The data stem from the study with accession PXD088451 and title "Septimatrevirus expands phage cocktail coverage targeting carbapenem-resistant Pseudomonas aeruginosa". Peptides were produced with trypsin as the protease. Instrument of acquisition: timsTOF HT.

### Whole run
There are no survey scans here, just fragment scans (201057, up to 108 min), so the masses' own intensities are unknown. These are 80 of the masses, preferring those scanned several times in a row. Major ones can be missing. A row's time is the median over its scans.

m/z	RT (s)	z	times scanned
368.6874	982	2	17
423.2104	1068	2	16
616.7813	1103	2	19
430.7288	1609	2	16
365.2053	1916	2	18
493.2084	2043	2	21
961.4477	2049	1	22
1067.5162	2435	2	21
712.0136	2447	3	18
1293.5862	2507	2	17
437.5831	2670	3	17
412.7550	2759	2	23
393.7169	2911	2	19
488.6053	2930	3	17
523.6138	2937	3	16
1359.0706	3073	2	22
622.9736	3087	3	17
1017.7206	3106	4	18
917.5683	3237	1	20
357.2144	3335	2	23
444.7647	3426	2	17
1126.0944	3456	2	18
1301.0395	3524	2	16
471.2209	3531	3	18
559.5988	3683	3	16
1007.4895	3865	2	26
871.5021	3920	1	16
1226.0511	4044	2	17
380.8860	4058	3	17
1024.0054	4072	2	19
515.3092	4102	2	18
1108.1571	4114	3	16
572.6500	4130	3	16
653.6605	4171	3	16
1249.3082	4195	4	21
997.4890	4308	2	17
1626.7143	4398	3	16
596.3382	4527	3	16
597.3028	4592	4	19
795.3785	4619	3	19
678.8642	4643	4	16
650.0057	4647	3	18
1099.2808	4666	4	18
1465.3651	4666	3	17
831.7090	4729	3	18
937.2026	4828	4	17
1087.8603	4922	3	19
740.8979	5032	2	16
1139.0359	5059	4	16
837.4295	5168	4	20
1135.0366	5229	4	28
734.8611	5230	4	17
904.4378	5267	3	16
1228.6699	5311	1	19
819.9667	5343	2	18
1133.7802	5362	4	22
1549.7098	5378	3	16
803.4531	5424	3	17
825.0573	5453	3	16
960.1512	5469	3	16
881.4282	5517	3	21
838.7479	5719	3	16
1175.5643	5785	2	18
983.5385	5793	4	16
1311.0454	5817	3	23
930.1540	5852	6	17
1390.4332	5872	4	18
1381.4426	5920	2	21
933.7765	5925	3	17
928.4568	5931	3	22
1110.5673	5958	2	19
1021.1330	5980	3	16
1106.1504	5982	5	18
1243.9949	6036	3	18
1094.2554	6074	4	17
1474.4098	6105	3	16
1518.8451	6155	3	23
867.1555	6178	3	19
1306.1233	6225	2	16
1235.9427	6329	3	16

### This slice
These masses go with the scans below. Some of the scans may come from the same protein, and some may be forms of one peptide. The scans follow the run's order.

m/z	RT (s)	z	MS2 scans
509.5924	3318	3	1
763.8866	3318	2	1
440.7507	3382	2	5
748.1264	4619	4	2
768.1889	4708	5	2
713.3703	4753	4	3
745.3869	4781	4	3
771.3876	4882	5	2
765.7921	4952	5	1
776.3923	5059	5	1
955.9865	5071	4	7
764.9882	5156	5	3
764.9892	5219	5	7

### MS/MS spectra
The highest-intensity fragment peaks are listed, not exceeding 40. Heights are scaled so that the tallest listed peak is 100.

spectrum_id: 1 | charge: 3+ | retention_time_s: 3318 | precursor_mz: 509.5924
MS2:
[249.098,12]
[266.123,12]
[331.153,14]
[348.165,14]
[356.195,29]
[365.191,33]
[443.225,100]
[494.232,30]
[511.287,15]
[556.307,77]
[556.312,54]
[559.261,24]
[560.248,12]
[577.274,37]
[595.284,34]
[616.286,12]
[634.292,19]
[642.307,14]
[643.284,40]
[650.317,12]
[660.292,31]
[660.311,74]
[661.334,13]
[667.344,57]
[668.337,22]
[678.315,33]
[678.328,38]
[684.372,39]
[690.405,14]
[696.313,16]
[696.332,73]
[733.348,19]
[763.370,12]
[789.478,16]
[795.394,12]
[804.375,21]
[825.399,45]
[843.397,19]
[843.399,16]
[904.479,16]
Best match: QHVETTFQISSLH
Estimated probability: 98%
Protein: Phage protein (A0A6M4B7G0, Pseudomonas phage Epa15)
Matched peaks: 443.225 [y4]; 556.307 [y5]; 696.332 [b6]; 667.344 [y6-NH3]; 825.399 [b7-H2O]; 684.372 [y6]; 577.274 [b5-H2O]; 595.284 [b5]; 365.191 [b3]; 678.315 [b6-H2O]; 494.232 [b4]; 356.195 [y3]; 668.337 [a6]; 843.399 [b7]; 348.165 [b3-NH3]; 249.098 [b2-NH3]; 266.123 [b2]

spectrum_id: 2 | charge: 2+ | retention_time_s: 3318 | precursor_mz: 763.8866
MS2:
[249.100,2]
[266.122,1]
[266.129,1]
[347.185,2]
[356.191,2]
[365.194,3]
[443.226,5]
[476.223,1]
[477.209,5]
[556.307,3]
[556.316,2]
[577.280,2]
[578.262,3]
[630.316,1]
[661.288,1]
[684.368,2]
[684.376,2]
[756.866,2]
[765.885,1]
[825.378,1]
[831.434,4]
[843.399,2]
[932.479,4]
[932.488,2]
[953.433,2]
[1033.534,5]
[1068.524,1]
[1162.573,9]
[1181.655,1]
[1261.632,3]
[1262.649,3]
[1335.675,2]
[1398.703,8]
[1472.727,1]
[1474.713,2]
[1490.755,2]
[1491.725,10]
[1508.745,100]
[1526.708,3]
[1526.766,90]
The same neutral mass as scan 1, in a different charge state and at about the same time. Shared peaks include scan 1's b2, b3, b7, y3, y4, y5 and y6.
Best match: QHVETTFQISSLH
Estimated probability: 99%
Protein: Phage protein (A0A6M4B7G0, Pseudomonas phage Epa15)
Matched peaks: 1526.766 [precursor]; 1162.573 [y10]; 1398.703 [y12]; 1033.534 [y9]; 477.209 [b4-NH3]; 443.226 [y4]; 831.434 [y7]; 932.479 [y8]; 365.194 [b3]; 556.307 [y5]; 1261.632 [y11]; 578.262 [b5-NH3]; 347.185 [b3-H2O]; 953.433 [b8-H2O]; 684.368 [y6]; 356.191 [y3]; 577.280 [b5-H2O]; 249.100 [b2-NH3]; 843.399 [b7]; 825.378 [b7-H2O]; 266.122 [b2]; 476.223 [b4-H2O]

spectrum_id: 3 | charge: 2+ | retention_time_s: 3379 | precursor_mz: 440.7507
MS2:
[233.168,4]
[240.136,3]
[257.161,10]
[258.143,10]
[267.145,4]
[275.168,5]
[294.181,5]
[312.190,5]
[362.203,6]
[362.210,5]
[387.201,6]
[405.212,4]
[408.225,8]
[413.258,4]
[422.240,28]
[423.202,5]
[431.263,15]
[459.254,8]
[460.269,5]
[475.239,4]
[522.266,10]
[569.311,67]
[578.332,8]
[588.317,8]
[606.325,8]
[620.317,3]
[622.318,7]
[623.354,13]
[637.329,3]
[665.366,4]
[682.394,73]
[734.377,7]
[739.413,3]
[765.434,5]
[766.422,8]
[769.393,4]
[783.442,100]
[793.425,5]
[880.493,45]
Best match: PTIFFQK
Estimated probability: 99%
Protein: Phage protein (A0A6M4B7G0, Pseudomonas phage Epa15)
Matched peaks: 783.442 [y6]; 682.394 [y5]; 569.311 [y4]; 880.493 [precursor]; 422.240 [y3]; 431.263 [a4]; 257.161 [y2-H2O]; 258.143 [y2-NH3]; 588.317 [b5-H2O]; 606.325 [b5]; 408.225 [int. IFF]; 766.422 [y6-NH3]; 459.254 [b4]; 578.332 [a5]; 734.377 [b6]; 362.203 [int. TIF]; 312.190 [b3]; 765.434 [y6-H2O]; 275.168 [y2]; 294.181 [b3-H2O]; 423.202 [int. FFQ]; 665.366 [y5-NH3]; 405.212 [y3-NH3]

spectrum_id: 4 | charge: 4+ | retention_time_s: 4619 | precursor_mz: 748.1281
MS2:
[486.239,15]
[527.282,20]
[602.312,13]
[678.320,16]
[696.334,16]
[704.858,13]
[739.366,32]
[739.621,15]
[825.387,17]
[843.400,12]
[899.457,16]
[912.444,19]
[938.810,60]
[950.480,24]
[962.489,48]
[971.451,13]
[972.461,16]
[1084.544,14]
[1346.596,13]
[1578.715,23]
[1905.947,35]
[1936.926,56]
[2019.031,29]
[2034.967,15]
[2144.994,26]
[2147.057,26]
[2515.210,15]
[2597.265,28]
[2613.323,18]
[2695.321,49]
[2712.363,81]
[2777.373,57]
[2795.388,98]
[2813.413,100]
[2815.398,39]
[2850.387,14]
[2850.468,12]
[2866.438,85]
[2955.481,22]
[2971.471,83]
Compared with scan 2, this peptide measures about 1462.72 Da heavier. Shared peaks include scan 2's b7. Moved by the same mass: scan 2's y4 to 1905.947 (y17 here), y5 to 2019.031 (y18 here), y6 to 2147.057 (y19 here).
Best match: QHVETTFQISSLHWQNPEITHVVTAS
Estimated probability: 90%
Protein: Phage protein (A0A6M4B7G0, Pseudomonas phage Epa15)
Matched peaks: 2813.413 [b24]; 2795.388 [b24-H2O]; 2866.438 [b25-H2O]; 2712.363 [b23]; 1936.926 [b16]; 2695.321 [b23-NH3]; 1905.947 [y17]; 2019.031 [y18]; 2147.057 [y19]; 2144.994 [b18-H2O]; 527.282 [y10++]; 2613.323 [b22]; 825.387 [b7-H2O]; 696.334 [b6]; 678.320 [b6-H2O]; 486.239 [b8++]; 1084.544 [b9]; 971.451 [b8]; 843.400 [b7]

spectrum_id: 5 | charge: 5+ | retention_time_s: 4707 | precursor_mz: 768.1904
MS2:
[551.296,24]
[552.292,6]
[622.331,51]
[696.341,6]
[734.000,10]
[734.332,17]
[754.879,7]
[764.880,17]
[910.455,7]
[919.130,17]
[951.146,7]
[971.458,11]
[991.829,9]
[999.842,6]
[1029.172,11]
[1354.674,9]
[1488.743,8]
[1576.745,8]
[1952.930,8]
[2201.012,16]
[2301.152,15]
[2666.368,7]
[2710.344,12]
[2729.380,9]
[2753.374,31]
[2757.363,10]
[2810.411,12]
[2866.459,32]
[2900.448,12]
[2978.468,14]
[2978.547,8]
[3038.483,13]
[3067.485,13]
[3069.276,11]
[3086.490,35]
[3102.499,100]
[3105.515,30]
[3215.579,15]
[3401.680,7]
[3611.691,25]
Best match: QHVETTFQISSLHW[Oxidation]QNPEITHVVTASDIANYVR
Estimated probability: 30%
Also possible: none of these (70%)
Protein: Phage protein (A0A6M4B7G0, Pseudomonas phage Epa15), if the peptide is right
Matched peaks: 3102.499 [b27]; 622.331 [y5]; 2866.459 [y25]; 2753.374 [y24]; 551.296 [y4]; 3215.579 [b28]; 2900.448 [b25]; 2710.344 [b23-H2O]; 971.458 [b8]; 1354.674 [b12-NH3]; 1488.743 [y26-H2O++]; 1952.930 [b16]; 754.879 [b13++]; 2666.368 [y23]; 696.341 [b6]

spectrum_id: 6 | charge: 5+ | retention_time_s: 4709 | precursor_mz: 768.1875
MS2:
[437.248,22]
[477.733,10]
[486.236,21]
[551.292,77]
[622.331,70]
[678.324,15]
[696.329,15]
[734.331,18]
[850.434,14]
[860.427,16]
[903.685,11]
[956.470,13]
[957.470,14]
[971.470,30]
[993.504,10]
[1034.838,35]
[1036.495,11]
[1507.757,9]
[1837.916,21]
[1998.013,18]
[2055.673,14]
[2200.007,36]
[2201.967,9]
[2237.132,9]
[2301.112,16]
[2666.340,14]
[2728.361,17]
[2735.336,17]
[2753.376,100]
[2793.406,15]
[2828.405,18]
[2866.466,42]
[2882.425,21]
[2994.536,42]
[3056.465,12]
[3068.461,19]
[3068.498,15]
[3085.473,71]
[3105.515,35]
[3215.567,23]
Best match: QHVETTFQISSLHW[Oxidation]QNPEITHVVTASDIANYVR
Estimated probability: 15%
Also possible: QHVETTFQISSLHWQNPEITH[Oxidation]VVTASDIANYVR (10%); QHVETTFQISSLH[Oxidation]WQNPEITHVVTASDIANYVR (10%); none of these (65%)
Too few site-determining ions to place the modification firmly.
Protein: Phage protein (A0A6M4B7G0, Pseudomonas phage Epa15), if the peptide is right
Matched peaks, taking the likeliest candidate: 2753.376 [y24]; 551.292 [y4]; 3085.473 [b27-NH3]; 622.331 [y5]; 2866.466 [y25]; 2994.536 [y26]; 1034.838 [b27+++]; 971.470 [b8]; 3215.567 [b28]; 437.248 [y3]; 486.236 [b8++]; 2882.425 [b25-H2O]; 2728.361 [b23]; 2735.336 [y24-H2O]; 860.427 [y22+++]; 696.329 [b6]; 678.324 [b6-H2O]; 2666.340 [y23]; 850.434 [y7]

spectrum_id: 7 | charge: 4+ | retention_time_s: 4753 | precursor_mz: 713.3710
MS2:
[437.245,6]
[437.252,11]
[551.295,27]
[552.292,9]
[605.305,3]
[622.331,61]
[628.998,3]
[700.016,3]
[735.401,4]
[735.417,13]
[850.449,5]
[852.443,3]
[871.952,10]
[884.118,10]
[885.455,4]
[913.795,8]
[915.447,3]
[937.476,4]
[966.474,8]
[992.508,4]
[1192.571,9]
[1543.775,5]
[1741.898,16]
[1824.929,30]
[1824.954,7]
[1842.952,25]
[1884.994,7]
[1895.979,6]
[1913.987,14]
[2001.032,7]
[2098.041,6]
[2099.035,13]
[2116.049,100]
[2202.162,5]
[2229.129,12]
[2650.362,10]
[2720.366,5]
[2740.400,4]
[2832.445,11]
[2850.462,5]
Best match: ISSLHWQNPEITHVVTASDIANYVR
Estimated probability: 99%
Protein: Phage protein (A0A6M4B7G0, Pseudomonas phage Epa15)
Matched peaks: 2116.049 [b19]; 622.331 [y5]; 1824.929 [b16-H2O]; 551.295 [y4]; 1842.952 [b16]; 1741.898 [b15]; 1913.987 [b17]; 735.417 [y6]; 2099.035 [b19-NH3]; 2229.129 [b20]; 437.252 [y3]; 2650.362 [y23]; 884.118 [y23+++]; 1192.571 [b10]; 966.474 [b8]; 1884.994 [y17]; 2001.032 [b18]; 2098.041 [b19-H2O]; 1895.979 [b17-H2O]; 2720.366 [y24-NH3]; 2850.462 [precursor]; 1543.775 [b13]; 850.449 [y7]; 885.455 [y16-H2O++]; 937.476 [y8]; 992.508 [b18-NH3++]; 852.443 [b7]; 605.305 [y5-NH3]; 628.998 [y17+++]

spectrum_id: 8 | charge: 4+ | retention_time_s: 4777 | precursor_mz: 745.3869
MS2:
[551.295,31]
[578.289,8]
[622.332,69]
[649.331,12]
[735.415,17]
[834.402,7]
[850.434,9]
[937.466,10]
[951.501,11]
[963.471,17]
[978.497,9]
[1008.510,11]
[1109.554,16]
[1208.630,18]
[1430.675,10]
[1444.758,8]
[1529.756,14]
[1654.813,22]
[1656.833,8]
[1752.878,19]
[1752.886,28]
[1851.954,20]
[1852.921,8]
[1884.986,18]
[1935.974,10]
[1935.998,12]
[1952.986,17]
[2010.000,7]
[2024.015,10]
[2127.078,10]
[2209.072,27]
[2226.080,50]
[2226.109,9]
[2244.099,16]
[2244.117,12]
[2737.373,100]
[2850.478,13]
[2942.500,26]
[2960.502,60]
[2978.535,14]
Compared with scan 7, this peptide measures about 128.06 Da heavier. Shared peaks include scan 7's y4, y5, y6, y7, y8 and y17. Moved by the same mass: that scan's b19 to 2244.099 (b20 here).
Best match: QISSLHWQNPEITHVVTASDIANYVR
Estimated probability: 99%
Protein: Phage protein (A0A6M4B7G0, Pseudomonas phage Epa15)
Matched peaks: 2737.373 [y24]; 622.332 [y5]; 2226.080 [b20-H2O]; 551.295 [y4]; 1654.813 [b14-NH3]; 1851.954 [b16-H2O]; 1752.878 [b15-H2O]; 1884.986 [y17]; 1208.630 [y11]; 963.471 [b8-NH3]; 1952.986 [b17-H2O]; 735.415 [y6]; 1109.554 [y10]; 2244.099 [b20]; 2850.478 [y25]; 649.331 [b6-NH3]; 1008.510 [y9]; 937.466 [y8]; 2024.015 [b18-H2O]; 2127.078 [y19]; 850.434 [y7]; 1852.921 [b16-NH3]; 1444.758 [y13]; 578.289 [int. PEITH]

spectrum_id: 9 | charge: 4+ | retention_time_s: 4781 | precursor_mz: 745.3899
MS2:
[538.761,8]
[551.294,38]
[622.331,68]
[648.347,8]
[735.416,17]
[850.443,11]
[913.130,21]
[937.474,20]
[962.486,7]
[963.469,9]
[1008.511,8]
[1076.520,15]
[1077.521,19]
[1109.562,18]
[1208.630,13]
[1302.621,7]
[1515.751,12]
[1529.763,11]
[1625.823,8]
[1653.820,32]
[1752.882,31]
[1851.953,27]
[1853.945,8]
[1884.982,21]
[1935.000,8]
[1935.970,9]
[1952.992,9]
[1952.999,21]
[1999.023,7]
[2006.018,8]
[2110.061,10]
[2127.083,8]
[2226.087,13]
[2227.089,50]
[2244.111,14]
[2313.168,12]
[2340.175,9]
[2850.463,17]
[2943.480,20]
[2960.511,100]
Same precursor as scan 8 and at about the same time. Recurring here: that scan's y7, y8, y9, y10, y11, y17, y19 and y25.
Best match: QISSLHWQNPEITHVVTASDIANYVR
Estimated probability: 99%
Protein: Phage protein (A0A6M4B7G0, Pseudomonas phage Epa15)
Matched peaks: 622.331 [y5]; 2227.089 [b20-NH3]; 551.294 [y4]; 1653.820 [b14-H2O]; 1752.882 [b15-H2O]; 1851.953 [b16-H2O]; 1952.999 [b17-H2O]; 913.130 [y24+++]; 1884.982 [y17]; 937.474 [y8]; 1077.521 [b9-NH3]; 1109.562 [y10]; 735.416 [y6]; 2850.463 [y25]; 1076.520 [b9-H2O]; 2244.111 [b20]; 2226.087 [b20-H2O]; 1208.630 [y11]; 2313.168 [y20]; 850.443 [y7]; 2110.061 [y19-NH3]; 963.469 [b8-NH3]; 2340.175 [b21-NH3]; 2127.083 [y19]; 1008.511 [y9]; 648.347 [b6-H2O]; 1302.621 [b11-H2O]; 1999.023 [y18]; 962.486 [b8-H2O]

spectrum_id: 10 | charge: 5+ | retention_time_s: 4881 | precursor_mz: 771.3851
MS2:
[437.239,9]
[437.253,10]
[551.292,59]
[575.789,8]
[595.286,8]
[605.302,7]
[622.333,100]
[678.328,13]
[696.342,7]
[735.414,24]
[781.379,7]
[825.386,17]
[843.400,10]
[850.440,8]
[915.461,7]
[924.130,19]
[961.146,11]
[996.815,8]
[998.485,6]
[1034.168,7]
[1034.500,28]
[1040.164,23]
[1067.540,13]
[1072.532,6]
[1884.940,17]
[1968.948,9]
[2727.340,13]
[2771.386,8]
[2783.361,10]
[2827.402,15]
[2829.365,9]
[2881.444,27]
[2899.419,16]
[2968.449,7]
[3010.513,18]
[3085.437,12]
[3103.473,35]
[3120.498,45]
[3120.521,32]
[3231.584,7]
Best match: QHVETTFQISSLHW[Dioxidation]QNPEITHVVTASDIANYVR
Estimated probability: 30%
Also possible: none of these (70%)
Protein: Phage protein (A0A6M4B7G0, Pseudomonas phage Epa15), if the peptide is right
Matched peaks: 622.333 [y5]; 551.292 [y4]; 735.414 [y6]; 1040.164 [b27+++]; 3010.513 [y26]; 825.386 [b7-H2O]; 2899.419 [b25-NH3]; 2827.402 [b24-H2O]; 2727.340 [b23-NH3]; 678.328 [b6-H2O]; 843.400 [b7]; 437.253 [y3]; 1968.948 [b16]; 595.286 [b5]; 850.440 [y7]; 3231.584 [b28]; 605.302 [y5-NH3]; 915.461 [b23+++]; 696.342 [b6]

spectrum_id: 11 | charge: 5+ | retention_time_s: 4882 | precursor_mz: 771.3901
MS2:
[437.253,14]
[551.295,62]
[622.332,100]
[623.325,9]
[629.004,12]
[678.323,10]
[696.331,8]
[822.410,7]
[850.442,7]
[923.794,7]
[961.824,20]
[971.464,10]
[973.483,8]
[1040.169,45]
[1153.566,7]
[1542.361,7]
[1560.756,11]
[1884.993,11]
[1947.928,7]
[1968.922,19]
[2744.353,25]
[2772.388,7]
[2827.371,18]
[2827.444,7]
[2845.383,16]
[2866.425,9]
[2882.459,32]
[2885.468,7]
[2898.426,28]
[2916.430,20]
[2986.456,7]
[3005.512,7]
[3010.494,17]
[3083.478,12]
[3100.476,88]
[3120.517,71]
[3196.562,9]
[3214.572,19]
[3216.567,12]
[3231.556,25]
Best match: QHVETTFQISSLHW[Dioxidation]QNPEITHVVTASDIANYVR
Estimated probability: 35%
Also possible: none of these (65%)
Protein: Phage protein (A0A6M4B7G0, Pseudomonas phage Epa15), if the peptide is right
Matched peaks: 622.332 [y5]; 3100.476 [b27-H2O]; 551.295 [y4]; 1040.169 [b27+++]; 2882.459 [y25]; 2898.426 [b25-H2O]; 3231.556 [b28]; 2744.353 [b23]; 2916.430 [b25]; 1968.922 [b16]; 3214.572 [b28-NH3]; 2827.371 [b24-H2O]; 3010.494 [y26]; 2845.383 [b24]; 437.253 [y3]; 629.004 [y17+++]; 1884.993 [y17]; 971.464 [b8]; 678.323 [b6-H2O]; 696.331 [b6]; 2986.456 [b26-NH3]; 1153.566 [b10-H2O]; 850.442 [y7]; 923.794 [y24+++]

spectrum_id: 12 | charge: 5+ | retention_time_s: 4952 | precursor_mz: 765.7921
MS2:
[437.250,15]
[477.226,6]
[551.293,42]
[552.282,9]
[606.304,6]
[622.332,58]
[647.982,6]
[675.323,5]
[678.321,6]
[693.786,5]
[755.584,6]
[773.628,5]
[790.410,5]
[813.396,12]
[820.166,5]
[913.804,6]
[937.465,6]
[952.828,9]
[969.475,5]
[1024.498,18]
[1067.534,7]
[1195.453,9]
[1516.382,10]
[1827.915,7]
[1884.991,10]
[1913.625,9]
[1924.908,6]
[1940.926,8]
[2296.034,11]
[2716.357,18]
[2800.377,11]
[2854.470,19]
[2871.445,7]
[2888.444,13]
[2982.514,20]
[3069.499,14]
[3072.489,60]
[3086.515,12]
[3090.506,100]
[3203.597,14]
Best match: QHVETTFQISSLHW[Trp->Kynurenin]QNPEITHVVTASDIANYVR
Estimated probability: 35%
Also possible: none of these (65%)
Protein: Phage protein (A0A6M4B7G0, Pseudomonas phage Epa15), if the peptide is right
Matched peaks: 3090.506 [b27]; 3072.489 [b27-H2O]; 622.332 [y5]; 551.293 [y4]; 2982.514 [y26]; 2854.470 [y25]; 2716.357 [b23]; 437.250 [y3]; 3203.597 [b28]; 2888.444 [b25]; 2800.377 [b24-NH3]; 1884.991 [y17]; 1940.926 [b16]; 1067.534 [b9-NH3]; 2871.445 [b25-NH3]; 477.226 [b8-H2O++]; 678.321 [b6-H2O]; 937.465 [y8]

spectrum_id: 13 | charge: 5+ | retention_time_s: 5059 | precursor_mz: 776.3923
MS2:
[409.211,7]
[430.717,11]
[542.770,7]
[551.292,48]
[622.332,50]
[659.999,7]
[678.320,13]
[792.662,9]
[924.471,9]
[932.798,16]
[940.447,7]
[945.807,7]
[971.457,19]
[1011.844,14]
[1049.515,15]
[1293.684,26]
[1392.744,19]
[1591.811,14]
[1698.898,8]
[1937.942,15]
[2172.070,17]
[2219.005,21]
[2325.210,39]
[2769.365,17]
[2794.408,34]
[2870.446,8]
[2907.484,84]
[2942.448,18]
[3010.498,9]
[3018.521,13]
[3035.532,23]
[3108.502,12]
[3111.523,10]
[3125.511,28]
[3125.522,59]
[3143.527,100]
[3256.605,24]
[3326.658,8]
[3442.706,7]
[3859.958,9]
Best match: QHVETTFQISSLH[Carbamidomethyl]WQNPEITHVVTASDIANYVR
Estimated probability: 25%
Also possible: QHVETTFQISSLHWQNPEITH[Carbamidomethyl]VVTASDIANYVR (10%); none of these (65%)
Too few site-determining ions to place the modification firmly.
Protein: Phage protein (A0A6M4B7G0, Pseudomonas phage Epa15), if the peptide is right
Matched peaks, taking the likeliest candidate: 3143.527 [b27]; 2907.484 [y25]; 622.332 [y5]; 551.292 [y4]; 2794.408 [y24]; 3125.511 [b27-H2O]; 3256.605 [b28]; 3035.532 [y26]; 971.457 [b8]; 2769.365 [b23]; 1591.811 [y27++]; 3018.521 [y26-NH3]; 678.320 [b6-H2O]; 3010.498 [b26-H2O]; 2870.446 [b24]; 542.770 [b9++]; 940.447 [b15++]

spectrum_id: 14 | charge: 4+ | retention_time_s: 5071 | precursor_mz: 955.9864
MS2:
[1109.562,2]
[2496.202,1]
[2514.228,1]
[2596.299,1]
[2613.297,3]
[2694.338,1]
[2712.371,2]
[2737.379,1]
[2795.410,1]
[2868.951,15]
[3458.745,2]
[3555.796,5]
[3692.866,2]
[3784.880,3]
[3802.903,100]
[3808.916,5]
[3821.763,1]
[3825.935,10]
Relative to scan 4, the neutral mass is about 831.43 Da heavier. Shared peaks include that scan's b22 and b23. Moved by the same mass: that scan's y17 to 2737.379 (y24 here).
Best match: QHVETTFQISSLHWQNPEITHVVTASDIANYVR
Estimated probability: 60%
Also possible: none of these (40%)
Protein: Phage protein (A0A6M4B7G0, Pseudomonas phage Epa15), if the peptide is right
Matched peaks: 3555.796 [y31]; 2613.297 [b22]; 2712.371 [b23]; 3692.866 [y32]; 1109.562 [y10]; 2795.410 [b24-H2O]; 2496.202 [b21-H2O]; 2694.338 [b23-H2O]; 2737.379 [y24]; 2514.228 [b21]

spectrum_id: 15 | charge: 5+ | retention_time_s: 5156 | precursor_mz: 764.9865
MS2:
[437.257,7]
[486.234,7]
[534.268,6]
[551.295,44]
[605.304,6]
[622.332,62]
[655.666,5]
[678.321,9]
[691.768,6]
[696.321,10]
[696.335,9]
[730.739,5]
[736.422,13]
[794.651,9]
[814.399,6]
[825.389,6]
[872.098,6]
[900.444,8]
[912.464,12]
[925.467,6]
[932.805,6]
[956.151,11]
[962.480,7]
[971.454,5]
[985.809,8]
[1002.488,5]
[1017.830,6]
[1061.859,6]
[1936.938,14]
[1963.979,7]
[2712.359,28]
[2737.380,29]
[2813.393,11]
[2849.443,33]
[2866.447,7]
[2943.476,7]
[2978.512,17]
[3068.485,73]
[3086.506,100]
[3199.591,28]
Relative to scan 4, this peptide measures about 831.41 Da heavier. Recurring here: scan 4's b6, b8, b8++, b16, b23 and b24. Moved by the same mass: scan 4's y17 to 2737.380 (y24 here), y19 to 2978.512 (y26 here).
Best match: QHVETTFQISSLHWQNPEITHVVTASDIANYVR
Estimated probability: 90%
Protein: Phage protein (A0A6M4B7G0, Pseudomonas phage Epa15)
Matched peaks: 3086.506 [b27]; 3068.485 [b27-H2O]; 622.332 [y5]; 551.295 [y4]; 2737.380 [y24]; 2712.359 [b23]; 3199.591 [b28]; 2978.512 [y26]; 1936.938 [b16]; 2813.393 [b24]; 696.335 [b6]; 678.321 [b6-H2O]; 437.257 [y3]; 486.234 [b8++]; 2866.447 [b25-H2O]; 605.304 [y5-NH3]; 825.389 [b7-H2O]; 534.268 [y4-NH3]; 971.454 [b8]

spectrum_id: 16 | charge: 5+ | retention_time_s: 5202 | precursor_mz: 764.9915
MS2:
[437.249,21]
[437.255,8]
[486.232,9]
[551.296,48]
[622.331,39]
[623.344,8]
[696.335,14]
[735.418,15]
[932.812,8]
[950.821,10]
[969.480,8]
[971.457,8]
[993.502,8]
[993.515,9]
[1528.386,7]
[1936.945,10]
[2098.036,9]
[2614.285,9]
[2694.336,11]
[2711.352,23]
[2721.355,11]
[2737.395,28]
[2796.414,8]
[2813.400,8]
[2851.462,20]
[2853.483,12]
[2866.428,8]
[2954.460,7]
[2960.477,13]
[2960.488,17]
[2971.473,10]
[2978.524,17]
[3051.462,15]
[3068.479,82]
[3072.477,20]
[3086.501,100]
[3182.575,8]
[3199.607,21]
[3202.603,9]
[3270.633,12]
Same precursor as scan 15. The peaks in common include that scan's b24, b27, b28, y3, y4, y5, y24 and y26.
Best match: QHVETTFQISSLHWQNPEITHVVTASDIANYVR
Estimated probability: 90%
Protein: Phage protein (A0A6M4B7G0, Pseudomonas phage Epa15)
Matched peaks: 3086.501 [b27]; 3068.479 [b27-H2O]; 551.296 [y4]; 622.331 [y5]; 2737.395 [y24]; 437.249 [y3]; 3199.607 [b28]; 2960.488 [y26-H2O]; 2978.524 [y26]; 735.418 [y6]; 696.335 [b6]; 3270.633 [b29]; 2694.336 [b23-H2O]; 950.821 [y25+++]; 2971.473 [b26]; 1936.945 [b16]; 486.232 [b8++]; 993.515 [y26+++]; 3182.575 [b28-NH3]; 437.255 [int. THVV]; 971.457 [b8]; 2796.414 [b24-NH3]; 2813.400 [b24]; 2866.428 [b25-H2O]; 2954.460 [b26-NH3]

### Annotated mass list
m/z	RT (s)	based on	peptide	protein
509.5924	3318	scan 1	QHVETTFQISSLH	Phage protein (A0A6M4B7G0)
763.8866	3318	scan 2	QHVETTFQISSLH	Phage protein (A0A6M4B7G0)
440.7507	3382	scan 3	PTIFFQK	Phage protein (A0A6M4B7G0)
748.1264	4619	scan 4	QHVETTFQISSLHWQNPEITHVVTAS	Phage protein (A0A6M4B7G0)
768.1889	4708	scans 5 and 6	QHVETTFQISSLHW[Oxidation]QNPEITHVVTASDIANYVR (only a guess)	Phage protein (A0A6M4B7G0), if the peptide is right
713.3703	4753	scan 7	ISSLHWQNPEITHVVTASDIANYVR	Phage protein (A0A6M4B7G0)
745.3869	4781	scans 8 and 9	QISSLHWQNPEITHVVTASDIANYVR	Phage protein (A0A6M4B7G0)
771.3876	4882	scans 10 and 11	QHVETTFQISSLHW[Dioxidation]QNPEITHVVTASDIANYVR (only a guess)	Phage protein (A0A6M4B7G0), if the peptide is right
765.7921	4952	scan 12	QHVETTFQISSLHW[Trp->Kynurenin]QNPEITHVVTASDIANYVR (only a guess)	Phage protein (A0A6M4B7G0), if the peptide is right
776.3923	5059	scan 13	QHVETTFQISSLH[Carbamidomethyl]WQNPEITHVVTASDIANYVR (only a guess)	Phage protein (A0A6M4B7G0), if the peptide is right
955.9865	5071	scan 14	QHVETTFQISSLHWQNPEITHVVTASDIANYVR (uncertain)	Phage protein (A0A6M4B7G0), if the peptide is right
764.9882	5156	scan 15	QHVETTFQISSLHWQNPEITHVVTASDIANYVR	Phage protein (A0A6M4B7G0)
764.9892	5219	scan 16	QHVETTFQISSLHWQNPEITHVVTASDIANYVR	Phage protein (A0A6M4B7G0)

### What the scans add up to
- Scans 1, 2, 3, 4, 7, 8, 9, 15 and 16: 6 peptides of Phage protein (A0A6M4B7G0, Pseudomonas phage Epa15). These scans cover residues 47-53 and 81-113 of its 183 residues. Scans 5, 6, 10, 11, 12, 13 and 14 may belong here too.